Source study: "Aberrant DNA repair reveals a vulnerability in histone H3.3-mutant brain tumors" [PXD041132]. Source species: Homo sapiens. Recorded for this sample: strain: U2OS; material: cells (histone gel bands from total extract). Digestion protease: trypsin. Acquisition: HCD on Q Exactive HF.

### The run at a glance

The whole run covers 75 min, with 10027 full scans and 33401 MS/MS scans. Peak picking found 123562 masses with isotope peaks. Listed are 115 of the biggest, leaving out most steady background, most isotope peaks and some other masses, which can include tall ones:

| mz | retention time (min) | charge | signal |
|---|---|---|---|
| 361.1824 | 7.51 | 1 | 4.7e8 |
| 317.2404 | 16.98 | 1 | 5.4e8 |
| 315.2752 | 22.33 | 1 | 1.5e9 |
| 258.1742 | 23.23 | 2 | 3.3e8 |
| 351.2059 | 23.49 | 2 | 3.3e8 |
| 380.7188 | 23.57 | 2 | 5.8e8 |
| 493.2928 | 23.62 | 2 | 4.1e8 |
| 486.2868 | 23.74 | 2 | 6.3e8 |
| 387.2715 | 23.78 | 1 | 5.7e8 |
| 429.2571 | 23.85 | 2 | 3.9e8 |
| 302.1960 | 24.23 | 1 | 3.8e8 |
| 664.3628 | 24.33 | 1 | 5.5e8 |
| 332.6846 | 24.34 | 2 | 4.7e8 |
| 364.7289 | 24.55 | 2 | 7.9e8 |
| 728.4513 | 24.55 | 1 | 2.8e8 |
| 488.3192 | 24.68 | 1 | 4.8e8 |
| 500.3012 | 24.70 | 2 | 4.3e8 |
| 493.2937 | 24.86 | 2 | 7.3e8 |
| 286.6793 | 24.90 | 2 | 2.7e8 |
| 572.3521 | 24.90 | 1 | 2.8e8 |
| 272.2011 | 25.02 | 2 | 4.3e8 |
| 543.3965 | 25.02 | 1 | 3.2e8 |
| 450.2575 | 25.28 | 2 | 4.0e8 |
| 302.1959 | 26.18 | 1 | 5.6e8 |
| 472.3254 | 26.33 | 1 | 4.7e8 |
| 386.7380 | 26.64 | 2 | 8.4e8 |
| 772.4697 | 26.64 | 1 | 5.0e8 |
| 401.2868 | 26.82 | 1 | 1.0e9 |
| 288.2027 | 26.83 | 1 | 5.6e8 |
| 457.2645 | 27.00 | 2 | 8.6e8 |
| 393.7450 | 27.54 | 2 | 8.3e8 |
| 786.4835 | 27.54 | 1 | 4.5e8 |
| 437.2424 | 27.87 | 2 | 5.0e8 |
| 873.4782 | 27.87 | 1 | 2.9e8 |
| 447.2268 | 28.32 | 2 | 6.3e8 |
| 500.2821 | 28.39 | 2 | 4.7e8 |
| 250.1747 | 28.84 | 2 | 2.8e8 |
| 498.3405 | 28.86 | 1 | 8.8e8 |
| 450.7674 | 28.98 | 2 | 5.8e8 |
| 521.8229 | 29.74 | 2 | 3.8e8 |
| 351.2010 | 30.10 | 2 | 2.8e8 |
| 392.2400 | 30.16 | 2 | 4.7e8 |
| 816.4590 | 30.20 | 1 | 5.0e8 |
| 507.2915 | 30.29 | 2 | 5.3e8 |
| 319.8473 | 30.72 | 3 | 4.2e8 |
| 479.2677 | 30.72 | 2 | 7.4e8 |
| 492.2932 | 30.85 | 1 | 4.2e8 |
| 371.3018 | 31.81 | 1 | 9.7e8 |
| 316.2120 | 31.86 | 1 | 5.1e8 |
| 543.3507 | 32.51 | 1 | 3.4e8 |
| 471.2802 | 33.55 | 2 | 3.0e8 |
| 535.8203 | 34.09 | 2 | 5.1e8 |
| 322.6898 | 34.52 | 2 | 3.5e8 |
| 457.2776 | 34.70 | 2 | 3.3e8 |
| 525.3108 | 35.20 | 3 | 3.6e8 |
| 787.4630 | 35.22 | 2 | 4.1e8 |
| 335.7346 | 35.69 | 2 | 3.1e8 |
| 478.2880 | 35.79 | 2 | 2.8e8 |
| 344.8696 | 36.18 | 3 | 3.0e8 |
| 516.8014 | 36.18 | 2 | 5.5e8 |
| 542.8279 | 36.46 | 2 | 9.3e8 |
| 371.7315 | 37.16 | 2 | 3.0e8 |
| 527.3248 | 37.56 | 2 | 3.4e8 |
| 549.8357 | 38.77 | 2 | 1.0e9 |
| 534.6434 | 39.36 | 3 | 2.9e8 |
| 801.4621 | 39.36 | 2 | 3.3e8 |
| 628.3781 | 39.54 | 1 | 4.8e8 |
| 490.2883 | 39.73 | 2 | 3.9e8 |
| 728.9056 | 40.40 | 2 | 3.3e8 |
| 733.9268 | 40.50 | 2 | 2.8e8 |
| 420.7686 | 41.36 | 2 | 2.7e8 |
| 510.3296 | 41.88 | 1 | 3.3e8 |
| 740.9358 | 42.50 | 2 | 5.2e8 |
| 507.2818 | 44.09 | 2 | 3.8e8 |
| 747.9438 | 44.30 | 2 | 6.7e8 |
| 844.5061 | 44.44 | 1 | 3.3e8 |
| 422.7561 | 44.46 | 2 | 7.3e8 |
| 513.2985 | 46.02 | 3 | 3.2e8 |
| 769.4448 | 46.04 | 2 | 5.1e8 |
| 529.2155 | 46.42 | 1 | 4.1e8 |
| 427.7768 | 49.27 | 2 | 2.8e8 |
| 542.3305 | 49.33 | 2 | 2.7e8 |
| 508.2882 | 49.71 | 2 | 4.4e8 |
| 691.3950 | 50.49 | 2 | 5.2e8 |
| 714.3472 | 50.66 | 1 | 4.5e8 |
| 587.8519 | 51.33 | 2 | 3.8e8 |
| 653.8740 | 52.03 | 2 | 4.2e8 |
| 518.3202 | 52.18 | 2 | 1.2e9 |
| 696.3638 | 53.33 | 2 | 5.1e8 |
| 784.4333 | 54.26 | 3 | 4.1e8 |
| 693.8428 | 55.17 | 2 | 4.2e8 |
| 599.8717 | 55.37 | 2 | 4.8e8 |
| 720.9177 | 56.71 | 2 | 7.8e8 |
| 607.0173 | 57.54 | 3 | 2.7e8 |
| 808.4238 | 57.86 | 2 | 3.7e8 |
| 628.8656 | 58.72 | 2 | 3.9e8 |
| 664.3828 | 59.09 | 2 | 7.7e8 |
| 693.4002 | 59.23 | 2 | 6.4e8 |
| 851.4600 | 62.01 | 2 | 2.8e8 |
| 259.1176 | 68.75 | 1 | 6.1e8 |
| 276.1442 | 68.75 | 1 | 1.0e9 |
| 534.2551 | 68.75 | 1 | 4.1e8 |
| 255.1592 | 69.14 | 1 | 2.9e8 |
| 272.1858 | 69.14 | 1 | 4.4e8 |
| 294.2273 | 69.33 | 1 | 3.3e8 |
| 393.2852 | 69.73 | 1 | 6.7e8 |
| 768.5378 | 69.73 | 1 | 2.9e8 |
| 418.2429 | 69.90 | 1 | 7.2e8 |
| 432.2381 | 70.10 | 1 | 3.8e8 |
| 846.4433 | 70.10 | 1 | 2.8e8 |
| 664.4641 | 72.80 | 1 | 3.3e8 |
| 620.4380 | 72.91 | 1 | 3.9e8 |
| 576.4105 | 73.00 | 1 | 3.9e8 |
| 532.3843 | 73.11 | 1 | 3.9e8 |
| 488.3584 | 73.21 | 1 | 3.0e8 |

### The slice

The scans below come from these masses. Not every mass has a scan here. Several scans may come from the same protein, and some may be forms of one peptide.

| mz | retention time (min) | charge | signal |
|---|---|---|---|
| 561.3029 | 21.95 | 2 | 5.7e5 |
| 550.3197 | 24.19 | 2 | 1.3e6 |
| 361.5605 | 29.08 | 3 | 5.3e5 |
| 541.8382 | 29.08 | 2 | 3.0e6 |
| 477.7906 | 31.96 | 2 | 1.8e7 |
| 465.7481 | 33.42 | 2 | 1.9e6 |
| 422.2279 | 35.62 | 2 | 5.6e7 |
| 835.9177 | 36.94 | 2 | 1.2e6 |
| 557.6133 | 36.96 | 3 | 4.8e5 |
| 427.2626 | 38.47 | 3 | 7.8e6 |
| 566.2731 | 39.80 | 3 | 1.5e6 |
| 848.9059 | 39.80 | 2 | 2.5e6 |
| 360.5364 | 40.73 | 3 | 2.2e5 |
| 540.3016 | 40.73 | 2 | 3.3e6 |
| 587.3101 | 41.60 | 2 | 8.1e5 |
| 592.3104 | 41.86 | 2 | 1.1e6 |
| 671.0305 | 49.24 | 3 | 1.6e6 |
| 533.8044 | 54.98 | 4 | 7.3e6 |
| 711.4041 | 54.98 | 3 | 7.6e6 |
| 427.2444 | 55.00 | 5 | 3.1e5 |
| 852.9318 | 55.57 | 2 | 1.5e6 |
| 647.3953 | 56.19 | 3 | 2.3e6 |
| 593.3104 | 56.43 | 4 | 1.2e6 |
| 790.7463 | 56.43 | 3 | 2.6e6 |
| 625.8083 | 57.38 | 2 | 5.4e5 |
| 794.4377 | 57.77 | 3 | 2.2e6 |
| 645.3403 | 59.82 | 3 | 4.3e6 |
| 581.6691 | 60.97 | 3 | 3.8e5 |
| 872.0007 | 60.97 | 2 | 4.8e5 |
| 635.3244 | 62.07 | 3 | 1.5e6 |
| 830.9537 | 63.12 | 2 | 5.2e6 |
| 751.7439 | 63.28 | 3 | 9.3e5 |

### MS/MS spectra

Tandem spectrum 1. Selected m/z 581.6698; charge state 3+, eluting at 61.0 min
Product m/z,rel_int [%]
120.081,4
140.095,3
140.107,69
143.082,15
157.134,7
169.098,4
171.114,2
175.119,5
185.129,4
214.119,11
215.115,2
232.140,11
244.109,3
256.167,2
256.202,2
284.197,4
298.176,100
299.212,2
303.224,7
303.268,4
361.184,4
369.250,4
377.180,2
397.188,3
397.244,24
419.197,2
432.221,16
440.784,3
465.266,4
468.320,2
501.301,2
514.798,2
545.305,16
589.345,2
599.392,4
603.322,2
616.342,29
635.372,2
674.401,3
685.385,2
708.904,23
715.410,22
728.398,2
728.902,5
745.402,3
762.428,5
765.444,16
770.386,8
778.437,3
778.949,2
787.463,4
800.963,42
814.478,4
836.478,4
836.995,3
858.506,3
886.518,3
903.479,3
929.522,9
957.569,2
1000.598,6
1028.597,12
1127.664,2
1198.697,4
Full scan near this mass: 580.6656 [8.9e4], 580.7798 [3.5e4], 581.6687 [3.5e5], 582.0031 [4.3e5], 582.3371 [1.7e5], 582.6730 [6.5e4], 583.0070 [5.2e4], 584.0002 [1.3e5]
Hits:
  AAALFRDK[+56.0262]VVALAEGR [90%]
Protein: ADP-ribosylation factor GTPase-activating protein 1 (ARFGAP1, Q8N6T3)
Ions assigned:
| m/z | ion |
|---|---|
| 800.963 | y14^2+ |
| 616.342 | y6 |
| 708.904 | y12^2+ |
| 715.410 | y7 |
| 765.444 | y13^2+ |
| 545.305 | y5 |
| 432.221 | y4 |
| 143.082 | b2 |
| 1028.597 | b9 |
| 214.119 | b3 |
| 232.140 | y2 |
| 929.522 | b8 |
| 157.134 | internal AL-CO |
| 1000.598 | a9 |
| 175.119 | y1 |
| 465.266 | b8^2+ |
| 185.129 | internal AL |
| 120.081 | imm F |
| 836.478 | y15^2+ |
| 361.184 | y3 |
| 284.197 | internal K[+56.0262]V |
| 1198.697 | b11 |
| 814.478 | y8 |
| 745.402 | b7 |
| 635.372 | y11^2+ |
| 171.114 | internal VA |
| 256.202 | internal K[+56.0262]V-CO |
| 215.115 | y2-NH3 |
| 1127.664 | b10 |
| 514.798 | b9^2+ |
| 256.167 | internal AAL |
| 603.322 | internal FRDK[+56.0262] |

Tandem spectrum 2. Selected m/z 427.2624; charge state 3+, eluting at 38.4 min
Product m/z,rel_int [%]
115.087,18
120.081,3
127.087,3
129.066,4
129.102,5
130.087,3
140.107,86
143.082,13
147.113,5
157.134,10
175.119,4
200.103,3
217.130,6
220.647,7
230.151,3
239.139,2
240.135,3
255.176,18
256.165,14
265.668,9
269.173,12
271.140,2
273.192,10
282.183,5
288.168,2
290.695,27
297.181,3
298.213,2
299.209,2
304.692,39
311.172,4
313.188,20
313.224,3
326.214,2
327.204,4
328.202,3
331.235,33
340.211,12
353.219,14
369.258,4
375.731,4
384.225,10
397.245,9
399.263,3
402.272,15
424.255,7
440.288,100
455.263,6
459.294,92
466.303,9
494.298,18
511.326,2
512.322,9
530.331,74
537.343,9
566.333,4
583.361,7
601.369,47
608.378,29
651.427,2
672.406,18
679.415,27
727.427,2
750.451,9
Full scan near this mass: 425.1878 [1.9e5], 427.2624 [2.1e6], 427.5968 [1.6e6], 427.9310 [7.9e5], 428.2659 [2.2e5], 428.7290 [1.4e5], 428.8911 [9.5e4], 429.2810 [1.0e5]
Hits:
  LNLVAPAIK[+56.0262]ER [50%]
Protein: Acidic amino acid decarboxylase GADL1 (GADL1, Q6ZQY3), if the peptide is right
Ions assigned:
| m/z | ion |
|---|---|
| 440.288 | b4 |
| 601.369 | y4 |
| 608.378 | b6 |
| 679.415 | b7 |
| 494.298 | b5-NH3 |
| 672.406 | y5 |
| 353.219 | internal APAI |
| 466.303 | internal PAIK[+56.0262] |
| 583.361 | y4-H2O |
| 282.183 | internal PAI |
| 175.119 | y1 |
| 327.204 | internal NLV |
| 240.135 | internal APA |
| 313.224 | a3 |
| 511.326 | b5 |

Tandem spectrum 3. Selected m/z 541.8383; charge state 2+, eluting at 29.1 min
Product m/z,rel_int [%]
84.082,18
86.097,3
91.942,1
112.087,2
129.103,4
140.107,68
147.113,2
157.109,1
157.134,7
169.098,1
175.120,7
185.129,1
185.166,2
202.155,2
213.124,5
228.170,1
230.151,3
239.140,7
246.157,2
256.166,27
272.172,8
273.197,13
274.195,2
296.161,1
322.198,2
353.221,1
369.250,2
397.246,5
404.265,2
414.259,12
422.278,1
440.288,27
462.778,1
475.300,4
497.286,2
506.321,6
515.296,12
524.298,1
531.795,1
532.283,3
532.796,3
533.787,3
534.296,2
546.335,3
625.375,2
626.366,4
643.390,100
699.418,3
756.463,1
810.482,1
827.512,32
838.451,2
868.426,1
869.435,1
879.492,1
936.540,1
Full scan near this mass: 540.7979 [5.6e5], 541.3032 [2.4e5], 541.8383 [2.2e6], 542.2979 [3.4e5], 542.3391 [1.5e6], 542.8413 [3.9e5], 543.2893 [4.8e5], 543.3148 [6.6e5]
Hits:
  AK[+56.0262]K[+56.0262]PAATRK [90%]
Protein: Histone H1.1 (H1-1, Q02539)
Ions assigned:
| m/z | ion |
|---|---|
| 643.390 | y6 |
| 827.512 | y7 |
| 256.166 | b2 |
| 440.288 | b3 |
| 84.082 | imm K-NH3 |
| 414.259 | y7^2+ |
| 239.140 | b2-NH3 |
| 506.321 | y8^2+ |
| 129.103 | y1-H2O |
| 475.300 | y4 |
| 626.366 | y6-NH3 |
| 546.335 | y5 |
| 497.286 | internal PAATR |
| 369.250 | internal K[+56.0262]K[+56.0262] |
| 322.198 | y6^2+ |
| 147.113 | y1 |
| 625.375 | y6-H2O |
| 404.265 | y3 |
| 112.087 | imm R-NH3 |
| 169.098 | internal PA |
| 228.170 | a2 |
| 810.482 | y7-NH3 |
| 353.221 | internal K[+56.0262]PA |
| 422.278 | b3-H2O |

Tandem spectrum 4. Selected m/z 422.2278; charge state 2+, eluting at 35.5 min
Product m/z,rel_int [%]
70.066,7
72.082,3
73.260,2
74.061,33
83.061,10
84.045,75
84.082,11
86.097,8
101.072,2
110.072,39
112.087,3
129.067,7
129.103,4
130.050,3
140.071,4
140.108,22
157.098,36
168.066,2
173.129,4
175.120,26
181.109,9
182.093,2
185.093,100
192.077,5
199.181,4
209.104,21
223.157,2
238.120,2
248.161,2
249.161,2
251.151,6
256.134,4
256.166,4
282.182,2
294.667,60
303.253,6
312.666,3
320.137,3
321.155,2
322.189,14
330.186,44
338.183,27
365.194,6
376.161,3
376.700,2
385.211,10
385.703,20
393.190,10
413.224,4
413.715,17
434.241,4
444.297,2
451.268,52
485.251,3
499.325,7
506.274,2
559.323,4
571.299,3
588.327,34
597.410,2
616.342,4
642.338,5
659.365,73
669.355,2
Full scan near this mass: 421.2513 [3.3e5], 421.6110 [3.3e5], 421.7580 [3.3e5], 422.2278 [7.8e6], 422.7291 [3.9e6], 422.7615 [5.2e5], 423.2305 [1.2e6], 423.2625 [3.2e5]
Hits: not identified

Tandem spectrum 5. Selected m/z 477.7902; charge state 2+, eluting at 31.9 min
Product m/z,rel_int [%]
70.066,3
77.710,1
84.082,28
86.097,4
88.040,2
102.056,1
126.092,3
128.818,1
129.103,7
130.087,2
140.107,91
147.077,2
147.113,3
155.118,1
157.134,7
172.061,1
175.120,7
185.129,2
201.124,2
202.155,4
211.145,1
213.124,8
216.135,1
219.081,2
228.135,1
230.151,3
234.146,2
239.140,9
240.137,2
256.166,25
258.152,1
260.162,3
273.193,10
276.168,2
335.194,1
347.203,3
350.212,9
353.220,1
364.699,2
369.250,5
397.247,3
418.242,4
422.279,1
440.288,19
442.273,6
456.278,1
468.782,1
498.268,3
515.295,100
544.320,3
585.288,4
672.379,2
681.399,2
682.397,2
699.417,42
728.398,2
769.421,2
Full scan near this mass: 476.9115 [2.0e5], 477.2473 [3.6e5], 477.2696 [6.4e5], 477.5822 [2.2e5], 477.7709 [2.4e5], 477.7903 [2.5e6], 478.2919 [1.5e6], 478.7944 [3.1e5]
Compared with scan 3, the neutral mass is about 128.10 Da lighter. The peaks in common include scan 3's b2 and b3. Shifted by that mass, divided by the ion's charge: scan 3's y3 to 276.168 (y2 here), y4 to 347.203 (y3 here), y5 to 418.242 (y4 here), y6 to 515.295 (y5 here), y6^2+ to 258.152 (y5^2+ here).
Hits:
  AK[+56.0262]K[+56.0262]PAATR [90%]
Protein: Histone H1.1 (H1-1, Q02539)
Ions assigned:
| m/z | ion |
|---|---|
| 515.295 | y5 |
| 699.417 | y6 |
| 256.166 | b2 |
| 440.288 | b3 |
| 350.212 | y6^2+ |
| 239.140 | b2-NH3 |
| 175.120 | y1 |
| 442.273 | y7^2+ |
| 369.250 | internal K[+56.0262]K[+56.0262] |
| 418.242 | y4 |
| 498.268 | y5-NH3 |
| 347.203 | y3 |
| 70.066 | imm P |
| 276.168 | y2 |
| 682.397 | y6-NH3 |
| 353.220 | internal K[+56.0262]PA |
| 422.279 | b3-H2O |
| 258.152 | y5^2+ |
| 468.782 | precursor-H2O^2+ |

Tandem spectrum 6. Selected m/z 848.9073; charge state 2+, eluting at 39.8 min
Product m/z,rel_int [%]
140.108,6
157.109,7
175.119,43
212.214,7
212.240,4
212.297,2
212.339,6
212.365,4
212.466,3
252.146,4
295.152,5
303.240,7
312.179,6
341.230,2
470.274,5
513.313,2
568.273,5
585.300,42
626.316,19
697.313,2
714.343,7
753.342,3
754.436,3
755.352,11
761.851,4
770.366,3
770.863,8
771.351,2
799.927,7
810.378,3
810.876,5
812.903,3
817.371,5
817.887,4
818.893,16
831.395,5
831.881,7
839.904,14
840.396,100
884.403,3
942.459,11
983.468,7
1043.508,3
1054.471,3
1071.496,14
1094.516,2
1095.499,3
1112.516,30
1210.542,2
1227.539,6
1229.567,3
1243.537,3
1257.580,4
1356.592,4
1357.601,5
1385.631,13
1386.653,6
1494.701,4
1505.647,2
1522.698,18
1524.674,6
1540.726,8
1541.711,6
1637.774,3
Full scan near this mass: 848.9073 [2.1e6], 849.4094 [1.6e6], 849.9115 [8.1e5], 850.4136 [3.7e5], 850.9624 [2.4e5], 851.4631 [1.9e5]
Hits:
  RK[+56.0262]EDEVEEWQHR [90%]
Protein: Ezrin (EZR, P15311)
Ions assigned:
| m/z | ion |
|---|---|
| 840.396 | precursor-NH3^2+ |
| 175.119 | y1 |
| 585.300 | b4 |
| 1112.516 | y8 |
| 626.316 | y4 |
| 1522.698 | b11 |
| 1071.496 | b8 |
| 839.904 | precursor-H2O^2+ |
| 1385.631 | b10 |
| 942.459 | b7 |
| 755.352 | y5 |
| 770.863 | y11^2+ |
| 714.343 | b5 |
| 157.109 | y1-H2O |
| 983.468 | y7 |
| 1227.539 | y9 |
| 312.179 | y2 |
| 295.152 | y2-NH3 |
| 470.274 | b3 |
| 1357.601 | y10 13C |
| 568.273 | b4-NH3 |
| 1494.701 | a11 |
| 761.851 | b11^2+ |
| 1356.592 | y10 |
| 1257.580 | b9 |
| 1043.508 | a8 |
| 884.403 | y6 |
| 753.342 | b11-NH3^2+ |
| 1054.471 | b8-NH3 |
| 1095.499 | y8-NH3 |
| 341.230 | b2 |
| 1094.516 | y8-H2O |
| 697.313 | b5-NH3 |

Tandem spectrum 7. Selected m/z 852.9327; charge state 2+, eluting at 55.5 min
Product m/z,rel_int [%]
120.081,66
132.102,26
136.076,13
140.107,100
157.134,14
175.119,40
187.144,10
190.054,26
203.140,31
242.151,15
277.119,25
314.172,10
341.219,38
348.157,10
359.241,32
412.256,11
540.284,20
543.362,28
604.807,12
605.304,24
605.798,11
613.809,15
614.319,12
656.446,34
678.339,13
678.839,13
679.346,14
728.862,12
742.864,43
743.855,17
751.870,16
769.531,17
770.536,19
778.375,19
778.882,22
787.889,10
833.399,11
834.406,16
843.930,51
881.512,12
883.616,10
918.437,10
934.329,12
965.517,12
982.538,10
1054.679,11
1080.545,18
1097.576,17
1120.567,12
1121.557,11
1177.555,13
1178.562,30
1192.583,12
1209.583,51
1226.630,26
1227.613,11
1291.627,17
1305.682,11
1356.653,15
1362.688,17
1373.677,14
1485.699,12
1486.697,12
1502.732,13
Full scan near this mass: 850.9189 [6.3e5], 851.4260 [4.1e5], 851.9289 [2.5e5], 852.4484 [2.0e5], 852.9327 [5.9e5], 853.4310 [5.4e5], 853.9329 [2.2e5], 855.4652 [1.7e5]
Hits:
  QGNTK[+56.0262]QRIDEFEAL [80%]
Protein: Ezrin (EZR, P15311), if the peptide is right
Ions assigned:
| m/z | ion |
|---|---|
| 120.081 | imm F |
| 1209.583 | b10-NH3 |
| 843.930 | precursor-H2O^2+ |
| 742.864 | b12-H2O^2+ |
| 203.140 | y2 |
| 132.102 | y1 |
| 1226.630 | b10 |
| 277.119 | internal EF |
| 605.304 | b10-NH3^2+ |
| 778.882 | b13-NH3^2+ |
| 540.284 | b9-H2O^2+ |
| 778.375 | b13-H2O^2+ |
| 1080.545 | b9-NH3 |
| 1097.576 | b9 |
| 751.870 | b12^2+ |
| 1356.653 | b11-NH3 |
| 613.809 | b10^2+ |
| 679.346 | b11-NH3^2+ 13C |
| 1373.677 | b11 |
| 678.839 | b11-NH3^2+ |
| 678.339 | b11-H2O^2+ |
| 1502.732 | b12 |
| 1120.567 | y9 |
| 1486.697 | b12-NH3 13C |
| 1485.699 | b12-NH3 |
| 604.807 | b10-H2O^2+ |
| 965.517 | b8-NH3 |
| 348.157 | internal FEA |
| 314.172 | y3-H2O |
| 982.538 | b8 |

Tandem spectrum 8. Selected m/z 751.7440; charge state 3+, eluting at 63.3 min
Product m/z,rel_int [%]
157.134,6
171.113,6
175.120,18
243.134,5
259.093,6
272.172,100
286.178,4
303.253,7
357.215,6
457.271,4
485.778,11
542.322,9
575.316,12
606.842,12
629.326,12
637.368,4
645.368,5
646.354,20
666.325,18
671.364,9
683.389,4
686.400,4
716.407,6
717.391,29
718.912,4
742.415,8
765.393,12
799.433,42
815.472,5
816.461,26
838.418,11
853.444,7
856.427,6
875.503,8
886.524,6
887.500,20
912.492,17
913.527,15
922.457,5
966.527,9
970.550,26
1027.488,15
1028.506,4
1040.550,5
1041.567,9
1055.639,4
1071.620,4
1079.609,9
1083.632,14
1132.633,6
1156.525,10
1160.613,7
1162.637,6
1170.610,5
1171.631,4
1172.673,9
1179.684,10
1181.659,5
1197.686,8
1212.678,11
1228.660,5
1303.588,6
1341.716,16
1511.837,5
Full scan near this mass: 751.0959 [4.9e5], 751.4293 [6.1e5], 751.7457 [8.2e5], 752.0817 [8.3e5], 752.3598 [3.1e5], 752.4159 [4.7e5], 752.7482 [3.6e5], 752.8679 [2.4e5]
Hits:
  RPFTK[+56.0262]NLGLEELGIELDPR [90%]
Protein: Dihydrolipoyl dehydrogenase, mitochondrial (DLD, P09622)
Ions assigned:
| m/z | ion |
|---|---|
| 272.172 | y2 |
| 799.433 | y7 |
| 970.550 | b8 |
| 175.120 | y1 |
| 1341.716 | b11 |
| 913.527 | b7 |
| 1083.632 | b9 |
| 629.326 | y5 |
| 606.842 | b10^2+ |
| 485.778 | b8^2+ |
| 1212.678 | b10 |
| 1041.567 | y9 |
| 671.364 | b11^2+ |
| 542.322 | b9^2+ |
| 742.415 | y6 |
| 259.093 | internal EE |
| 171.113 | internal LG |
| 243.134 | b4-NH3^2+ |
| 1170.610 | y10 |
| 1040.550 | y18-NH3^2+ |
| 1511.837 | b13 |
| 457.271 | b7^2+ |
| 1055.639 | a9 |
| 286.178 | internal TK[+56.0262] |
| 686.400 | b5 |

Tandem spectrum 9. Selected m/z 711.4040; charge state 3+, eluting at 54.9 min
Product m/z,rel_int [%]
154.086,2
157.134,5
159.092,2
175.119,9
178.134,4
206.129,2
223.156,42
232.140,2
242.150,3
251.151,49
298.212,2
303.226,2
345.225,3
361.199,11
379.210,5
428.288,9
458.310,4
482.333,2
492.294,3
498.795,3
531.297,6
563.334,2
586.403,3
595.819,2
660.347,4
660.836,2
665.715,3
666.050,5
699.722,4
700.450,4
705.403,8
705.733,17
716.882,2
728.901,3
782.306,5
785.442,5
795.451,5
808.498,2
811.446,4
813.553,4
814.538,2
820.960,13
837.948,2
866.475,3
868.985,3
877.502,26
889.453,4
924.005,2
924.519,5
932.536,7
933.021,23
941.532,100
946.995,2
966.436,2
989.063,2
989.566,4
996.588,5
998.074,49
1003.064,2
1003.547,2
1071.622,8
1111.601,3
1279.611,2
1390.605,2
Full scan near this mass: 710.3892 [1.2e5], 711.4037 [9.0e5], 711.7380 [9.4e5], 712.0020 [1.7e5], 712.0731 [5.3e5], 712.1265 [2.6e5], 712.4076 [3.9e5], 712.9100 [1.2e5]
Hits:
  HLQLAIRNDEELNKLLGR [99%]
Protein: Histone H2A type 1-B/E (H2AC4, P04908) (or a close relative)
Ions assigned:
| m/z | ion |
|---|---|
| 941.532 | y16^2+ |
| 251.151 | b2 |
| 998.074 | y17^2+ |
| 223.156 | a2 |
| 877.502 | y15^2+ |
| 933.021 | y16-NH3^2+ |
| 705.733 | precursor-NH3^3+ |
| 820.960 | y14^2+ |
| 361.199 | b3-H2O |
| 175.119 | y1 |
| 705.403 | precursor-H2O^3+ |
| 1071.622 | y9 |
| 531.297 | b9^2+ |
| 379.210 | b3 |
| 666.050 | y17^3+ 13C |
| 785.442 | y13^2+ |
| 989.566 | y17-NH3^2+ |
| 458.310 | y4 |
| 660.347 | b11^2+ |
| 700.450 | y6 |
| 345.225 | y3 |
| 868.985 | y15-NH3^2+ |
| 492.294 | b4 |
| 728.901 | y12^2+ |
| 665.715 | y17^3+ |
| 242.150 | internal LQ |
| 586.403 | y5 |
| 563.334 | b5 |
| 298.212 | internal LAI |
| 595.819 | b10^2+ |
| 232.140 | y2 |
| 716.882 | b12^2+ |
| 837.948 | b14^2+ |
| 989.063 | y17-H2O^2+ |

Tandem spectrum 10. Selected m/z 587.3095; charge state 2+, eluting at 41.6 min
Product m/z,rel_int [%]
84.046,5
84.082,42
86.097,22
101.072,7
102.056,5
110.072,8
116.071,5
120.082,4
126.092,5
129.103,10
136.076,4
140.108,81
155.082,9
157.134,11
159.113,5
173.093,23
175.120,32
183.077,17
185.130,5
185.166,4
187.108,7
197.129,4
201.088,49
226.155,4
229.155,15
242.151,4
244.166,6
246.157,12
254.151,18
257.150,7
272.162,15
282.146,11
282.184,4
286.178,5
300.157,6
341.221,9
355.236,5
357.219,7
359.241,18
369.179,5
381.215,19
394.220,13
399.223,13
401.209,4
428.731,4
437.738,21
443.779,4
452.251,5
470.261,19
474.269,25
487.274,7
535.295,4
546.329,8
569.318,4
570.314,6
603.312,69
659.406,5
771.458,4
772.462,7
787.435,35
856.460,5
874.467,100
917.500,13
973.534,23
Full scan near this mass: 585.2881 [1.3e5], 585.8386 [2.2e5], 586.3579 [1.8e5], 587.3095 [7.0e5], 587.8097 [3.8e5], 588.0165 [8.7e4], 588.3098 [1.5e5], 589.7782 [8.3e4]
Hits:
  EAVSK[+56.0262]EDLAR [90%]
Protein: Pantothenate kinase 2, mitochondrial (PANK2, Q9BZ23)
Ions assigned:
| m/z | ion |
|---|---|
| 874.467 | y7 |
| 603.312 | y5 |
| 201.088 | b2 |
| 787.435 | y6 |
| 175.120 | y1 |
| 474.269 | y4 |
| 973.534 | y8 |
| 173.093 | a2 |
| 86.097 | imm L/I |
| 437.738 | y7^2+ |
| 359.241 | y3 |
| 183.077 | b2-H2O |
| 272.162 | a3 |
| 394.220 | y6^2+ |
| 246.157 | y2 |
| 157.134 | internal LA-CO |
| 282.146 | b3-H2O |
| 187.108 | internal VS |
| 487.274 | y8^2+ |
| 300.157 | b3 |
| 102.056 | a1 |
| 185.130 | internal LA |
| 856.460 | y7-H2O |
| 84.046 | imm E-H2O |
| 369.179 | b4-H2O |
| 159.113 | internal VS-CO |
| 428.731 | y7-H2O^2+ |

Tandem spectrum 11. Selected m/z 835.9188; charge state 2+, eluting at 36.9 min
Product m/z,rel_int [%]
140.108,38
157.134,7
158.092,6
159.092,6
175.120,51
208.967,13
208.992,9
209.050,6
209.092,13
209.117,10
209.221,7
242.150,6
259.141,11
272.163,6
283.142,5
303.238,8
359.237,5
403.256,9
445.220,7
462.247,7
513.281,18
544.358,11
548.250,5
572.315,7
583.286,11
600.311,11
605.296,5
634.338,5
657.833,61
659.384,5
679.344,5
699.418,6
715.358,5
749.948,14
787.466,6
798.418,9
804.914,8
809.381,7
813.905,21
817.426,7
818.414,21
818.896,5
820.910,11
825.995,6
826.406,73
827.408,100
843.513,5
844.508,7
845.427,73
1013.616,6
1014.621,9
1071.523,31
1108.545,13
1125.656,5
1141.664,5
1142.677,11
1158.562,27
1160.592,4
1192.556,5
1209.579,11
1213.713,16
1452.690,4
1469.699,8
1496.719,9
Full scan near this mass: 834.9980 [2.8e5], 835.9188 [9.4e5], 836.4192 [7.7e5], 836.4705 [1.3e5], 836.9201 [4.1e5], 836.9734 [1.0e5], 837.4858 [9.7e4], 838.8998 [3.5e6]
Hits:
  K[+56.0262]GDRSPEPGQTWTR [85%]
Protein: Neuroblast differentiation-associated protein AHNAK (AHNAK, Q09666)
Ions assigned:
| m/z | ion |
|---|---|
| 827.408 | precursor-NH3^2+ |
| 826.406 | b7 |
| 845.427 | y7 |
| 657.833 | y11^2+ |
| 175.120 | y1 |
| 1071.523 | y9 |
| 1158.562 | y10 |
| 513.281 | b4 |
| 1108.545 | b10 |
| 600.311 | b5 |
| 259.141 | y2-NH3 |
| 583.286 | b5-NH3 |
| 1209.579 | b11 |
| 1496.719 | b13 |
| 1469.699 | y13-NH3 |
| 157.134 | a1 |
| 445.220 | y3-NH3 |
| 809.381 | b7-NH3 |
| 572.315 | a5 |
| 462.247 | y3 |
| 159.092 | imm W |
| 242.150 | b2 |
| 158.092 | y1-NH3 |
| 283.142 | internal PGQ |
| 679.344 | b6-H2O |
| 1192.556 | b11-NH3 |
| 605.296 | b11^2+ |

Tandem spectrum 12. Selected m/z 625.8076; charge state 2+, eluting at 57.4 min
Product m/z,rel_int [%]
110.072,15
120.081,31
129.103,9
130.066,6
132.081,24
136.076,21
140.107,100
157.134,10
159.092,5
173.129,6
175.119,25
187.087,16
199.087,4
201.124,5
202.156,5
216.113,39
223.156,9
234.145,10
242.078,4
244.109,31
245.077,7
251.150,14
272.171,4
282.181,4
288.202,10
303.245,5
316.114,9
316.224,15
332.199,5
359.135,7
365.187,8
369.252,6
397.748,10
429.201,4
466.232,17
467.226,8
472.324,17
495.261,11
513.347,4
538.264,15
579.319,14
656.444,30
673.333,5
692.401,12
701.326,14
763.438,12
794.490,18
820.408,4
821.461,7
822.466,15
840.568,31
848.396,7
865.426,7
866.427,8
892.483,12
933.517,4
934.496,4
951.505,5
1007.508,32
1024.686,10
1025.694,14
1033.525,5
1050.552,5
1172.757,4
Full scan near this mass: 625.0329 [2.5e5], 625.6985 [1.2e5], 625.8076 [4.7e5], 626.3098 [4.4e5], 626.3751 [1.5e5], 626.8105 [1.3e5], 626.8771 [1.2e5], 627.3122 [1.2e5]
Hits:
  GWDEALLTMSK [99%]
Protein: Peptidyl-prolyl cis-trans isomerase FKBP3 (FKBP3, Q00688)
Ions assigned:
| m/z | ion |
|---|---|
| 216.113 | a2 |
| 1007.508 | y9 |
| 244.109 | b2 |
| 466.232 | y4 |
| 579.319 | y5 |
| 763.438 | y7 |
| 692.401 | y6 |
| 892.483 | y8 |
| 234.145 | y2 |
| 316.114 | internal DEA |
| 129.103 | y1-H2O |
| 365.187 | y3 |
| 359.135 | b3 |
| 159.092 | imm W |
| 429.201 | internal DEAL |

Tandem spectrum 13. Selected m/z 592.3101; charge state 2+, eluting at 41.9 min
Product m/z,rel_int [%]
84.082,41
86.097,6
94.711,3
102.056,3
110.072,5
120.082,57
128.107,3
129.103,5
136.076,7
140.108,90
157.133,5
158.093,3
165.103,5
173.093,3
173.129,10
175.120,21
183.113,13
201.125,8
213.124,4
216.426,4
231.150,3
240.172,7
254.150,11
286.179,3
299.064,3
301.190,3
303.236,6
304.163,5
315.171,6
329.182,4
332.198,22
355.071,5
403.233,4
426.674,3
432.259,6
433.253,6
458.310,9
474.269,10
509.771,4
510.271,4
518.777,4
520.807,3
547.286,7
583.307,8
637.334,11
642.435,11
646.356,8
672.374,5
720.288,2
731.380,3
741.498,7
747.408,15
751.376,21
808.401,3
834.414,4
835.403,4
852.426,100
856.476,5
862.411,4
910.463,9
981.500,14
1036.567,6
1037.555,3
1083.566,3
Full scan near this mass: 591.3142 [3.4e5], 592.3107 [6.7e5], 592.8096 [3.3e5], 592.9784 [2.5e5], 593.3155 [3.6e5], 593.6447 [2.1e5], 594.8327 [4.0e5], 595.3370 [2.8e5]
Hits:
  FK[+56.0262]TNYAVER [90%]
Protein: Transducin beta-like protein 3 (TBL3, Q12788)
Ions assigned:
| m/z | ion |
|---|---|
| 852.426 | y7 |
| 120.082 | imm F |
| 332.198 | b2 |
| 751.376 | y6 |
| 175.120 | y1 |
| 637.334 | y5 |
| 474.269 | y4 |
| 583.307 | precursor-H2O^2+ |
| 547.286 | b4 |
| 136.076 | imm Y |
| 315.171 | b2-NH3 |
| 304.163 | y2 |
| 510.271 | y8-H2O^2+ 13C |
| 403.233 | y3 |
| 518.777 | y8^2+ |
| 509.771 | y8-H2O^2+ |
| 835.403 | y7-NH3 |
| 834.414 | y7-H2O |
| 286.179 | internal K[+56.0262]T |
| 102.056 | imm E |
| 158.093 | y1-NH3 |

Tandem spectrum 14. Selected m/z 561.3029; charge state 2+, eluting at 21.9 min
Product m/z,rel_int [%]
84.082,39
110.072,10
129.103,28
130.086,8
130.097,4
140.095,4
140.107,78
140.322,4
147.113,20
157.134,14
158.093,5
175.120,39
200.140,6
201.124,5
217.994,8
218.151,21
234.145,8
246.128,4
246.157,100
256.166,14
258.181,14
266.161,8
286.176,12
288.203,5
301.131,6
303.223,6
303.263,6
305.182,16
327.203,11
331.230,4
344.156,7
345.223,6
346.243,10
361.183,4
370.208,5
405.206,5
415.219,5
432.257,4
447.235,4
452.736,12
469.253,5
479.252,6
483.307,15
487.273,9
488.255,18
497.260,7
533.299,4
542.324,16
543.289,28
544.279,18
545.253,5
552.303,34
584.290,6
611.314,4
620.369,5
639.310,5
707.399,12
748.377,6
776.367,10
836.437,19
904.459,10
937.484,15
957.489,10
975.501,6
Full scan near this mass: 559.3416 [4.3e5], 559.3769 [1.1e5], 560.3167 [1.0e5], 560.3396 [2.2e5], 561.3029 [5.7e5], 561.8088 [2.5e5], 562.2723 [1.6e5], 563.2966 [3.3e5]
Hits:
  K[+56.0262]TESHHKAK [85%]
Protein: Histone H2A type 1-B/E (H2AC4, P04908) (or a close relative)
Ions assigned:
| m/z | ion |
|---|---|
| 84.082 | imm K-NH3 |
| 552.303 | precursor-H2O^2+ |
| 129.103 | y1-H2O |
| 218.151 | y2 |
| 147.113 | y1 |
| 836.437 | y7 |
| 488.255 | b8^2+ |
| 937.484 | y8 |
| 483.307 | y4 |
| 157.134 | a1 |
| 258.181 | a2 |
| 452.736 | b7^2+ |
| 707.399 | y6 |
| 286.176 | b2 |
| 346.243 | y3 |
| 776.367 | b6 |
| 110.072 | imm H |
| 957.489 | b8-H2O |
| 904.459 | b7 |
| 130.086 | y1-NH3 |
| 975.501 | b8 |
| 200.140 | y2-H2O |
| 479.252 | b8-H2O^2+ |
| 748.377 | a6 |
| 639.310 | b5 |
| 415.219 | b3 |
| 620.369 | y5 |
| 201.124 | y2-NH3 |
| 611.314 | a5 |

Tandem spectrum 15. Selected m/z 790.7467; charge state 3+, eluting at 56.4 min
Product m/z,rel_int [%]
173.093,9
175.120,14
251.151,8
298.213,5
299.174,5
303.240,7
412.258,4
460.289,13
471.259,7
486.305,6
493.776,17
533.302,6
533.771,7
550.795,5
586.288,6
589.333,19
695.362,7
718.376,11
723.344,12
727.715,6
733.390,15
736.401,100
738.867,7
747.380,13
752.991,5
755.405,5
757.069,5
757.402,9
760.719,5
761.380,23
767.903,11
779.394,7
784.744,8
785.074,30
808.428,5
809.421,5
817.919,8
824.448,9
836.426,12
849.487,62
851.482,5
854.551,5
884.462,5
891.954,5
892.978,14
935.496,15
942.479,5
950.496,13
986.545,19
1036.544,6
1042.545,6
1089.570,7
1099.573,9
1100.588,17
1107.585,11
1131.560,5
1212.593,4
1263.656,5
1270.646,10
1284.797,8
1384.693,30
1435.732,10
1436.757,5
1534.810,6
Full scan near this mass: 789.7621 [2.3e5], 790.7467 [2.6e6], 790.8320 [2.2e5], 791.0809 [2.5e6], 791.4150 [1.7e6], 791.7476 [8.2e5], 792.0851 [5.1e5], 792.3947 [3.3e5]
Hits:
  TANK[+56.0262]DHLVTAYNHLFETK[+56.0262]R [90%]
Protein: Peptidyl-prolyl cis-trans isomerase FKBP3 (FKBP3, Q00688)
Ions assigned:
| m/z | ion |
|---|---|
| 736.401 | y5 |
| 849.487 | y6 |
| 1384.693 | b12 |
| 785.074 | precursor-NH3^3+ |
| 761.380 | b13^2+ |
| 986.545 | y7 |
| 589.333 | y4 |
| 493.776 | y7^2+ |
| 1100.588 | y8 |
| 733.390 | y17^3+ |
| 935.496 | b8 |
| 175.120 | y1 |
| 892.978 | y14^2+ |
| 460.289 | y3 |
| 950.496 | y15^2+ |
| 723.344 | b6 |
| 836.426 | b7 |
| 1107.585 | b10 |
| 718.376 | y11^2+ |
| 767.903 | y12^2+ |
| 1270.646 | b11 |
| 1435.732 | y11 |
| 824.448 | y13^2+ |
| 1099.573 | y17^2+ |
| 757.402 | y18^3+ 13C |
| 173.093 | b2 |
| 817.919 | b14^2+ |
| 784.744 | precursor-H2O^3+ |
| 251.151 | internal HL |
| 1089.570 | b10-H2O |
| 471.259 | b4 |
| 1036.544 | b9 |
| 1042.545 | y16^2+ |
| 1534.810 | y12 |
| 586.288 | b5 |
| 1263.656 | y9 |
| 884.462 | y14-NH3^2+ |
| 550.795 | y8^2+ |
| 808.428 | a7 |
| 757.069 | y18^3+ |
| 299.174 | internal NK[+56.0262] |

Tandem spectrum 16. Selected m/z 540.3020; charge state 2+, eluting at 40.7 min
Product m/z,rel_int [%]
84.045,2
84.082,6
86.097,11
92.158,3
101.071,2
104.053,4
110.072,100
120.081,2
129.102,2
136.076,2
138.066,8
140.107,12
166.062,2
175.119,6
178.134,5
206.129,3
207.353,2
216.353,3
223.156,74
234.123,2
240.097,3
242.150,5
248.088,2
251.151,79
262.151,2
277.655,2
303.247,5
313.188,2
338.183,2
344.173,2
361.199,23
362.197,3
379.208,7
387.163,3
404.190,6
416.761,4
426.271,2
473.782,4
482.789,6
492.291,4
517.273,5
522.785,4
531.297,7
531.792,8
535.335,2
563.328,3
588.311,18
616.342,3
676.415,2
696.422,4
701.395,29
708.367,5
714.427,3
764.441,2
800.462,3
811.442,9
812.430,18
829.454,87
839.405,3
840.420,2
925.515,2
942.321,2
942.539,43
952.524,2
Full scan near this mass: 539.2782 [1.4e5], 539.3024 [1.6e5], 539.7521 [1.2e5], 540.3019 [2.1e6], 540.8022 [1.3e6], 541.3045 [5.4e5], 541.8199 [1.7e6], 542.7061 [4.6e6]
Compared with scan 9, this peptide measures about 1052.60 Da lighter. Shared peaks include that scan's b2, b3, b4 and b5.
Hits:
  HLQLAIRND [99%]
Protein: Histone H2A type 1-B/E (H2AC4, P04908) (or a close relative)
Ions assigned:
| m/z | ion |
|---|---|
| 110.072 | imm H |
| 829.454 | y7 |
| 251.151 | b2 |
| 223.156 | a2 |
| 942.539 | y8 |
| 701.395 | y6 |
| 361.199 | b3-H2O |
| 812.430 | y7-NH3 |
| 588.311 | y5 |
| 86.097 | imm L/I |
| 811.442 | y7-H2O |
| 531.792 | precursor-NH3^2+ |
| 531.297 | precursor-H2O^2+ |
| 379.208 | b3 |
| 404.190 | y3 |
| 242.150 | internal LQ |
| 517.273 | y4 |
| 473.782 | b8^2+ |
| 416.761 | b7^2+ |
| 492.291 | b4 |
| 563.328 | b5 |
| 387.163 | y3-NH3 |
| 313.188 | internal QLA |
| 426.271 | internal LQLA |
| 101.071 | imm Q |
| 676.415 | b6 |
| 84.045 | imm Q-NH3 |
| 925.515 | y8-NH3 |
| 248.088 | y2 |
| 535.335 | a5 |

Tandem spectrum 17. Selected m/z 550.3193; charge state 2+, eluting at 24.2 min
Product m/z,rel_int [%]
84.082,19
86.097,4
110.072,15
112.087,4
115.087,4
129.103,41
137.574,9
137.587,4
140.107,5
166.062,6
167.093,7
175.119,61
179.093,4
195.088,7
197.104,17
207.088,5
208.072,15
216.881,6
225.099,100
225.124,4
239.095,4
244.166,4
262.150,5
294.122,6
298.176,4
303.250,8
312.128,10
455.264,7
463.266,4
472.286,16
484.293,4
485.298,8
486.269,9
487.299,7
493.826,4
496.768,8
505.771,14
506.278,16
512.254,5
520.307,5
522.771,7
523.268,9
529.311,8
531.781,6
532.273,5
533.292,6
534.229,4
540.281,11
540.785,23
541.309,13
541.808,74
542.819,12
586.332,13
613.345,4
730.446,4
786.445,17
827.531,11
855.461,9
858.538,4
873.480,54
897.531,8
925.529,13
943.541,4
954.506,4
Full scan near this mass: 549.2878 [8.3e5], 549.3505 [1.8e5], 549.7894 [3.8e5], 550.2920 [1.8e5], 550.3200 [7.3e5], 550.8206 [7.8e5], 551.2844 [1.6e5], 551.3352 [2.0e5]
Hits:
  KAQREQAIR [90%]
Protein: Large ribosomal subunit protein eL24 (RPL24, P83731)
Ions assigned:
| m/z | ion |
|---|---|
| 541.808 | precursor-NH3^2+ |
| 175.119 | y1 |
| 84.082 | imm K-NH3 |
| 925.529 | b8 |
| 541.309 | precursor-H2O^2+ |
| 486.269 | y8^2+ |
| 897.531 | a8 |
| 487.299 | y4 |
| 954.506 | y8-NH3 |
| 613.345 | b5 |
| 484.293 | b4 |
| 463.266 | b8^2+ |
| 86.097 | imm L/I |
| 112.087 | imm R-NH3 |

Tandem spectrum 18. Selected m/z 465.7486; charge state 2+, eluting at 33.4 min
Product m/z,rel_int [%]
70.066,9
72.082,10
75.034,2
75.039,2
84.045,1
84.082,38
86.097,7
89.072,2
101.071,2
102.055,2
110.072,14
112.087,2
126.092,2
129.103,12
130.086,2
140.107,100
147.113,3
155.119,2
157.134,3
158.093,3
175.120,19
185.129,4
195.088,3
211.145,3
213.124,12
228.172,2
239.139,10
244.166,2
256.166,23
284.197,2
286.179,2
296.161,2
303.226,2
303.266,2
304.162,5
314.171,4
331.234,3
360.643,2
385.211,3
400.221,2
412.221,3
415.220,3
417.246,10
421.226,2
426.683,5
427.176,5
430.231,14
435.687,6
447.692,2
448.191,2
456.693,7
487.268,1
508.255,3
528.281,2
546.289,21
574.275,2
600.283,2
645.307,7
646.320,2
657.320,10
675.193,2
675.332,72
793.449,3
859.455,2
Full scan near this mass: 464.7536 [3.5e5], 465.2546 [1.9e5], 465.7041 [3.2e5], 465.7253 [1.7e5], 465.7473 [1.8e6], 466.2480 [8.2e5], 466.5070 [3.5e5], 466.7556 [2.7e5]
Hits:
  AK[+56.0262]EELER [90%]
Protein: Ezrin (EZR, P15311) (or a close relative)
Ions assigned:
| m/z | ion |
|---|---|
| 675.332 | y5 |
| 256.166 | b2 |
| 546.289 | y4 |
| 175.120 | y1 |
| 430.231 | y6^2+ |
| 239.139 | b2-NH3 |
| 657.320 | y5-H2O |
| 417.246 | y3 |
| 86.097 | imm L/I |
| 304.162 | y2 |
| 314.171 | b5^2+ |
| 385.211 | b3 |
| 158.093 | y1-NH3 |
| 528.281 | y4-H2O |
| 421.226 | y6-H2O^2+ |
| 112.087 | imm R-NH3 |
| 228.172 | a2 |
| 102.055 | imm E |
| 859.455 | y6 |
| 400.221 | y3-NH3 |
| 84.045 | imm E-H2O |

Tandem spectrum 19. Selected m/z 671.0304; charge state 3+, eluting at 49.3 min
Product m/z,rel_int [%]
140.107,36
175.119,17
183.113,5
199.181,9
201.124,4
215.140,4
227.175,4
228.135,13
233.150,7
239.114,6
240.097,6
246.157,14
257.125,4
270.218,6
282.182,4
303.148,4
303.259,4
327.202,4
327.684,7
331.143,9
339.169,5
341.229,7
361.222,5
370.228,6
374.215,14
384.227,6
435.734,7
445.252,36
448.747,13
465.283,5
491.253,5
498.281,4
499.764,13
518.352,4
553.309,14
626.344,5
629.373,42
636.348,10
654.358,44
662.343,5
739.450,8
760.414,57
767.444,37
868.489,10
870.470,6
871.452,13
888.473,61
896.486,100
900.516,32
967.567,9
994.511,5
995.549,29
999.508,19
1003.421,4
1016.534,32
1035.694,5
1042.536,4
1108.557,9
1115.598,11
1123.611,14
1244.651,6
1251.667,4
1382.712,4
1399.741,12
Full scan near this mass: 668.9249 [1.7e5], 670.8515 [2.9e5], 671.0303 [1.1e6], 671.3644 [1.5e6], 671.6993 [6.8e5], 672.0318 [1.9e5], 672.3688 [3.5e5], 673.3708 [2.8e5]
Hits:
  RK[+56.0262]PDTIEVQQMK[+56.0262]AQAR [90%]
Protein: Ezrin (EZR, P15311) (or a close relative)
Ions assigned:
| m/z | ion |
|---|---|
| 896.486 | b7 |
| 888.473 | y7 |
| 760.414 | y6 |
| 654.358 | b5 |
| 629.373 | y5 |
| 767.444 | b6 |
| 445.252 | y4 |
| 1016.534 | y8 |
| 995.549 | b8 |
| 999.508 | y8-NH3 |
| 175.119 | y1 |
| 374.215 | y3 |
| 1123.611 | b9 |
| 246.157 | y2 |
| 553.309 | b4 |
| 448.747 | b7^2+ |
| 871.452 | y7-NH3 |
| 228.135 | internal VQ |
| 1115.598 | y9 |
| 868.489 | a7 |
| 636.348 | b5-H2O |
| 739.450 | a6 |
| 327.684 | b5^2+ |
| 341.229 | b2 |
| 1244.651 | y10 |
| 384.227 | b6^2+ |
| 626.344 | b10^2+ |
| 257.125 | internal QQ |
| 1251.667 | b10 |
| 282.182 | internal K[+56.0262]P |
| 498.281 | b8^2+ |
| 215.140 | internal TI |
| 1382.712 | b11 |

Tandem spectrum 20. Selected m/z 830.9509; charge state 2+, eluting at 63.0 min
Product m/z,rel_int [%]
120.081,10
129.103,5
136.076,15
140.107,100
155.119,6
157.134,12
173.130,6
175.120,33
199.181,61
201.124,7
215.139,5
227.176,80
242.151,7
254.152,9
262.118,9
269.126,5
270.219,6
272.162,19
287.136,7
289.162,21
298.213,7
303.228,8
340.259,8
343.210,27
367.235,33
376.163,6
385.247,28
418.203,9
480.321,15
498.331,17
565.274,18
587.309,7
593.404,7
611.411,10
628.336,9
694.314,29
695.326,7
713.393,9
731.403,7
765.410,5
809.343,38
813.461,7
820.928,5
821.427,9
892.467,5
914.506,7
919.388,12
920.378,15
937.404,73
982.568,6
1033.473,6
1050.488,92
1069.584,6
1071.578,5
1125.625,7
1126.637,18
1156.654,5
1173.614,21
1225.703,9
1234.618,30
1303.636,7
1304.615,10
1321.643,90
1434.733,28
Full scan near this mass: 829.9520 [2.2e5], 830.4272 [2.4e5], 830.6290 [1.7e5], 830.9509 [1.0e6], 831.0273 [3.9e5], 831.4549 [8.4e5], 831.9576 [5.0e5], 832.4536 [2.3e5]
Hits:
  LLISK[+56.0262]LQDEFENR [90%]
Protein: Eukaryotic translation initiation factor 4 gamma 2 (EIF4G2, P78344)
Ions assigned:
| m/z | ion |
|---|---|
| 1050.488 | y8 |
| 1321.643 | y10 |
| 227.176 | b2 |
| 937.404 | y7 |
| 199.181 | a2 |
| 809.343 | y6 |
| 367.235 | internal ISK[+56.0262]-H2O |
| 175.120 | y1 |
| 1234.618 | y9 |
| 694.314 | y5 |
| 1434.733 | y11 |
| 385.247 | internal ISK[+56.0262] |
| 289.162 | y2 |
| 272.162 | internal SK[+56.0262] |
| 565.274 | y4 |
| 498.331 | internal LISK[+56.0262] |
| 920.378 | y7-NH3 |
| 919.388 | y7-H2O |
| 120.081 | imm F |
| 1304.615 | y10-NH3 |
| 611.411 | b5 |
| 418.203 | y3 |
| 254.152 | internal SK[+56.0262]-H2O |
| 340.259 | b3 |
| 298.213 | internal K[+56.0262]L |
| 1303.636 | y10-H2O |
| 593.404 | b5-H2O |
| 242.151 | internal LQ |
| 201.124 | internal IS |
| 270.219 | internal K[+56.0262]L-CO |
| 173.130 | internal IS-CO |
| 1033.473 | y8-NH3 |
| 765.410 | y12-H2O^2+ |

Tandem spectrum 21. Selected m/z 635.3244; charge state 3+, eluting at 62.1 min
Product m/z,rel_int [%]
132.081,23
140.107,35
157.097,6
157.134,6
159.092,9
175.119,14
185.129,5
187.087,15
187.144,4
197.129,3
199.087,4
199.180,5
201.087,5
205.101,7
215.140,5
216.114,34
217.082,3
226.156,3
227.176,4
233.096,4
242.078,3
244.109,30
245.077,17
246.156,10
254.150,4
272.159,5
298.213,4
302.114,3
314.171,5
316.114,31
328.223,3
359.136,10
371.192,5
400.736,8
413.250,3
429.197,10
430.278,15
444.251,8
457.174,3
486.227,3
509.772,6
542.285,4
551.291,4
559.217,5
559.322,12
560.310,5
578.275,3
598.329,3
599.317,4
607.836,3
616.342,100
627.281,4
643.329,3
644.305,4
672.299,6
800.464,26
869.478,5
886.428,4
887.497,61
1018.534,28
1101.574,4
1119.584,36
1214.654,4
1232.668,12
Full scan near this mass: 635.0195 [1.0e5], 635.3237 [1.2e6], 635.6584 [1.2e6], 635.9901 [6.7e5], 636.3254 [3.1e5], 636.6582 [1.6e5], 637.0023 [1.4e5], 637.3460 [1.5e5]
Compared with scan 12, this peptide measures about 653.35 Da heavier. Recurring here: scan 12's b2 and b3. Moved by the same mass: scan 12's y2 to 887.497 (y7 here), y3 to 1018.534 (y8 here), y4 to 1119.584 (y9 here), y5 to 1232.668 (y10 here).
Hits:
  GWDEALLTMSK[+56.0262]GEK[+56.0262]AR [90%]
Protein: Peptidyl-prolyl cis-trans isomerase FKBP3 (FKBP3, Q00688)
Ions assigned:
| m/z | ion |
|---|---|
| 616.342 | y5 |
| 887.497 | y7 |
| 1119.584 | y9 |
| 216.114 | a2 |
| 316.114 | internal DEA |
| 244.109 | b2 |
| 1018.534 | y8 |
| 800.464 | y6 |
| 245.077 | internal DE |
| 430.278 | y3 |
| 175.119 | y1 |
| 1232.668 | y10 |
| 559.322 | y4 |
| 429.197 | internal DEAL |
| 359.136 | b3 |
| 246.156 | y2 |
| 159.092 | imm W |
| 400.736 | y6^2+ |
| 444.251 | y7^2+ |
| 205.101 | internal TM-CO |
| 672.299 | b6 |
| 509.772 | y8^2+ |
| 157.134 | internal AL-CO |
| 272.159 | internal SK[+56.0262] |
| 199.180 | internal LL-CO |
| 869.478 | y7-H2O |
| 314.171 | internal EK[+56.0262] |
| 559.217 | b5 |
| 201.087 | internal EA |
| 215.140 | internal LT |
| 371.192 | internal K[+56.0262]GE |
| 185.129 | internal AL |
| 187.144 | internal LT-CO |
| 298.213 | internal ALL |
| 227.176 | internal LL |
| 254.150 | internal SK[+56.0262]-H2O |
| 644.305 | a6 |
| 1101.574 | y9-H2O |
| 599.317 | y5-NH3 |
| 886.428 | b8 |
| 1214.654 | y10-H2O |
| 233.096 | internal TM |
| 551.291 | y9-H2O^2+ |
| 217.082 | internal DE-CO |
| 328.223 | internal LLT |
| 607.836 | y10-H2O^2+ |
| 598.329 | y5-H2O |
| 197.129 | internal LT-H2O |
| 413.250 | y3-NH3 |
| 302.114 | internal WD |

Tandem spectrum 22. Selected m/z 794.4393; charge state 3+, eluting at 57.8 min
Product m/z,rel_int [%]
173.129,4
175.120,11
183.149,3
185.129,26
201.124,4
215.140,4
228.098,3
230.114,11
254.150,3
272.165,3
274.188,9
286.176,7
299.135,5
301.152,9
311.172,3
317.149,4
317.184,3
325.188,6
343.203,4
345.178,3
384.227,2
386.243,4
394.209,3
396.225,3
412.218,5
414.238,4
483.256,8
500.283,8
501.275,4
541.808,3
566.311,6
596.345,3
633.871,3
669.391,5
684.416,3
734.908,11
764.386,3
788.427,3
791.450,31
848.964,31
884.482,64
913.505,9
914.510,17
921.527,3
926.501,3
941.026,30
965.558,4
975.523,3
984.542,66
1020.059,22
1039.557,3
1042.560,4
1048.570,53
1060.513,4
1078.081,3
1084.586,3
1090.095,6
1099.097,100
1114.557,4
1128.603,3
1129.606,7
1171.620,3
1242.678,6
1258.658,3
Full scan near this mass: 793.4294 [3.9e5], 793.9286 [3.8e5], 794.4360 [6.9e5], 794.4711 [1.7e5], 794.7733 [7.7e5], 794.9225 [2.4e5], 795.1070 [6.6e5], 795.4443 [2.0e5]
Hits:
  AITGASLADIMAK[+56.0262]RNQK[+56.0262]PEVR [90%]
Protein: Large ribosomal subunit protein eL24 (RPL24, P83731)
Ions assigned:
| m/z | ion |
|---|---|
| 1099.097 | y19^2+ |
| 984.542 | y16^2+ |
| 884.482 | y14^2+ |
| 1048.570 | y18^2+ |
| 848.964 | y13^2+ |
| 791.450 | y12^2+ |
| 941.026 | y15^2+ |
| 185.129 | b2 |
| 1020.059 | y17^2+ |
| 175.120 | y1 |
| 734.908 | y11^2+ |
| 230.114 | internal TGA |
| 274.188 | y2 |
| 913.505 | b10 |
| 483.256 | b6-H2O |
| 500.283 | y4 |
| 286.176 | b3 |
| 325.188 | b4-H2O |
| 1090.095 | y19-H2O^2+ |
| 669.391 | y10^2+ |
| 173.129 | internal SL-CO |
| 386.243 | a5 |
| 201.124 | internal SL |
| 414.238 | b5 |
| 317.149 | internal TGAS |
| 215.140 | internal IT |
| 396.225 | b5-H2O |
| 633.871 | y9^2+ |
| 541.808 | y8^2+ |
| 926.501 | y7 |
| 1039.557 | y18-H2O^2+ |
| 596.345 | b7-H2O |

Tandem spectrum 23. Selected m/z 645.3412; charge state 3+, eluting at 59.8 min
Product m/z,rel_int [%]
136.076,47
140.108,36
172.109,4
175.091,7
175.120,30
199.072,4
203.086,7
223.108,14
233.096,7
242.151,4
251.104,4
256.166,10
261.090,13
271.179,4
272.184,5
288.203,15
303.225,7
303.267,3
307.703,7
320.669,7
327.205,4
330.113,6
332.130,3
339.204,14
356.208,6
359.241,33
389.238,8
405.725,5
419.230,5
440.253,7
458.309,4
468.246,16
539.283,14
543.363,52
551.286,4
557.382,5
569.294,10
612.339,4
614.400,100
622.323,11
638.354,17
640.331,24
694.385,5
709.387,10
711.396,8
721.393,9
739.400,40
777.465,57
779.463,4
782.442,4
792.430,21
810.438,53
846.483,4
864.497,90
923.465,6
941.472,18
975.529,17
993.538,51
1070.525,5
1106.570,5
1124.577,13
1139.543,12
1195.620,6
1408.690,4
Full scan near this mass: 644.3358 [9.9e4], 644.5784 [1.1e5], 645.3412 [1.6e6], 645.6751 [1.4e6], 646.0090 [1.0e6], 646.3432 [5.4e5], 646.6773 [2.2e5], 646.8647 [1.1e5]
Hits:
  TPGK[+56.0262]EAVAMESYAK[+56.0262]ALR [55%]
Protein: T-complex protein 1 subunit beta (CCT2, P78371), if the peptide is right
Ions assigned:
| m/z | ion |
|---|---|
| 614.400 | y5 |
| 864.497 | y7 |
| 777.465 | y6 |
| 810.438 | b8 |
| 543.363 | y4 |
| 993.538 | y8 |
| 136.076 | imm Y |
| 739.400 | b7 |
| 359.241 | y3 |
| 175.120 | y1 |
| 640.331 | b6 |
| 792.430 | b8-H2O |
| 941.472 | b9 |
| 638.354 | internal PGK[+56.0262]EAV |
| 975.529 | y8-H2O |
| 468.246 | internal PGK[+56.0262]E |
| 288.203 | y2 |
| 339.204 | internal PGK[+56.0262] |
| 223.108 | internal SY-CO |
| 539.283 | internal PGK[+56.0262]EA |
| 1124.577 | y9 |
| 261.090 | internal ME |
| 1139.543 | b11-H2O |
| 622.323 | b6-H2O |
| 569.294 | b5 |
| 256.166 | internal AK[+56.0262] |
| 721.393 | b7-H2O |
| 389.238 | y6^2+ |
| 307.703 | y5^2+ |
| 233.096 | internal ME-CO |
| 320.669 | b6^2+ |
| 203.086 | internal AM |
| 175.091 | internal AM-CO |
| 440.253 | b4 |
| 923.465 | b9-H2O |
| 1195.620 | y10 |
| 272.184 | y4^2+ |
| 405.725 | b8^2+ |
| 419.230 | internal YAK[+56.0262] |
| 1106.570 | y9-H2O |
| 1070.525 | b10 |
| 242.151 | internal GK[+56.0262] |
| 846.483 | y7-H2O |
| 612.339 | a6 |
| 271.179 | y2-NH3 |
| 327.205 | internal AK[+56.0262]A |
| 782.442 | a8 |
| 551.286 | b5-H2O |
| 251.104 | internal SY |
| 332.130 | internal AME |

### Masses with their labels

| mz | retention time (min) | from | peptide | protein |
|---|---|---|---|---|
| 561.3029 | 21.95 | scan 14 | K[+56.0262]TESHHKAK | H2AC4 (or a close relative) |
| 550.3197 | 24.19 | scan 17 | KAQREQAIR | RPL24 |
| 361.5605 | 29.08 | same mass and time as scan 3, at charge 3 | AK[+56.0262]K[+56.0262]PAATRK | H1-1 |
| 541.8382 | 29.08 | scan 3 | AK[+56.0262]K[+56.0262]PAATRK | H1-1 |
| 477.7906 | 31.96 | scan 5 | AK[+56.0262]K[+56.0262]PAATR | H1-1 |
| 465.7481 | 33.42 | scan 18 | AK[+56.0262]EELER | EZR (or a close relative) |
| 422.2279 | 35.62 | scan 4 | unlabelled | - |
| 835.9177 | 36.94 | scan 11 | K[+56.0262]GDRSPEPGQTWTR | AHNAK |
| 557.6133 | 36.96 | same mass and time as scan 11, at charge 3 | K[+56.0262]GDRSPEPGQTWTR | AHNAK |
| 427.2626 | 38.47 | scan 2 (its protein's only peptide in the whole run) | LNLVAPAIK[+56.0262]ER (only a guess) | GADL1, if the peptide is right (rests on one peptide) |
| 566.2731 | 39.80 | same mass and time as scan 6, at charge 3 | RK[+56.0262]EDEVEEWQHR | EZR |
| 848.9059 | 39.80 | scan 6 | RK[+56.0262]EDEVEEWQHR | EZR |
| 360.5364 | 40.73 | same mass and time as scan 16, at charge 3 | HLQLAIRND | H2AC4 (or a close relative) |
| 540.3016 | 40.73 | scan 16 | HLQLAIRND | H2AC4 (or a close relative) |
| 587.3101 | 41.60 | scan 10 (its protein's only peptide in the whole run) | EAVSK[+56.0262]EDLAR | PANK2 (rests on one peptide) |
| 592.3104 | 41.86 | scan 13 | FK[+56.0262]TNYAVER | TBL3 |
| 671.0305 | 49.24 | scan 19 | RK[+56.0262]PDTIEVQQMK[+56.0262]AQAR | EZR (or a close relative) |
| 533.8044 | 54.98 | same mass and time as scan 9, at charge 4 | HLQLAIRNDEELNKLLGR | H2AC4 (or a close relative) |
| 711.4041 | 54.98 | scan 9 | HLQLAIRNDEELNKLLGR | H2AC4 (or a close relative) |
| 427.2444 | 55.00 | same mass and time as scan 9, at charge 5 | HLQLAIRNDEELNKLLGR | H2AC4 (or a close relative) |
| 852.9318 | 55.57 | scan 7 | QGNTK[+56.0262]QRIDEFEAL (uncertain) | EZR, if the peptide is right |
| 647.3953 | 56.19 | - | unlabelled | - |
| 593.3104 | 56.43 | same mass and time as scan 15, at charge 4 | TANK[+56.0262]DHLVTAYNHLFETK[+56.0262]R | FKBP3 |
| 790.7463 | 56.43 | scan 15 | TANK[+56.0262]DHLVTAYNHLFETK[+56.0262]R | FKBP3 |
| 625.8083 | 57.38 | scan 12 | GWDEALLTMSK | FKBP3 |
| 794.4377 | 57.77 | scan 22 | AITGASLADIMAK[+56.0262]RNQK[+56.0262]PEVR | RPL24 |
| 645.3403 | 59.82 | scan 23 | TPGK[+56.0262]EAVAMESYAK[+56.0262]ALR (uncertain) | CCT2, if the peptide is right |
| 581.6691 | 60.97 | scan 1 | AAALFRDK[+56.0262]VVALAEGR | ARFGAP1 |
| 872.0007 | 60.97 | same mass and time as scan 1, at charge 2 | AAALFRDK[+56.0262]VVALAEGR | ARFGAP1 |
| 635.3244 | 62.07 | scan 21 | GWDEALLTMSK[+56.0262]GEK[+56.0262]AR | FKBP3 |
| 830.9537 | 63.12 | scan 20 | LLISK[+56.0262]LQDEFENR | EIF4G2 |
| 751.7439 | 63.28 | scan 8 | RPFTK[+56.0262]NLGLEELGIELDPR | DLD |

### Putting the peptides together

- Scans 3 and 5: 2 peptides of Histone H1.1 (H1-1, Q02539). These scans cover residues 156-164 of its 215 residues.
- Scans 6, 18 and 19: 3 peptides of Ezrin (EZR, P15311). These scans cover residues 295-310, 399-405 and 437-448 of its 586 residues. 2 of the peptides could also come from a close relative. Scan 7 may belong here too.
- Scans 9, 14 and 16: 3 peptides of Histone H2A type 1-B/E (H2AC4, P04908). These scans cover residues 83-100 and 120-128 of its 130 residues. Each could also come from a close relative.
- Scans 12, 15 and 21: 3 peptides of Peptidyl-prolyl cis-trans isomerase FKBP3 (FKBP3, Q00688). These scans cover residues 53-71 and 174-189 of its 224 residues.
- Scans 17 and 22: 2 peptides of Large ribosomal subunit protein eL24 (RPL24, P83731). These scans cover residues 81-110 of its 157 residues.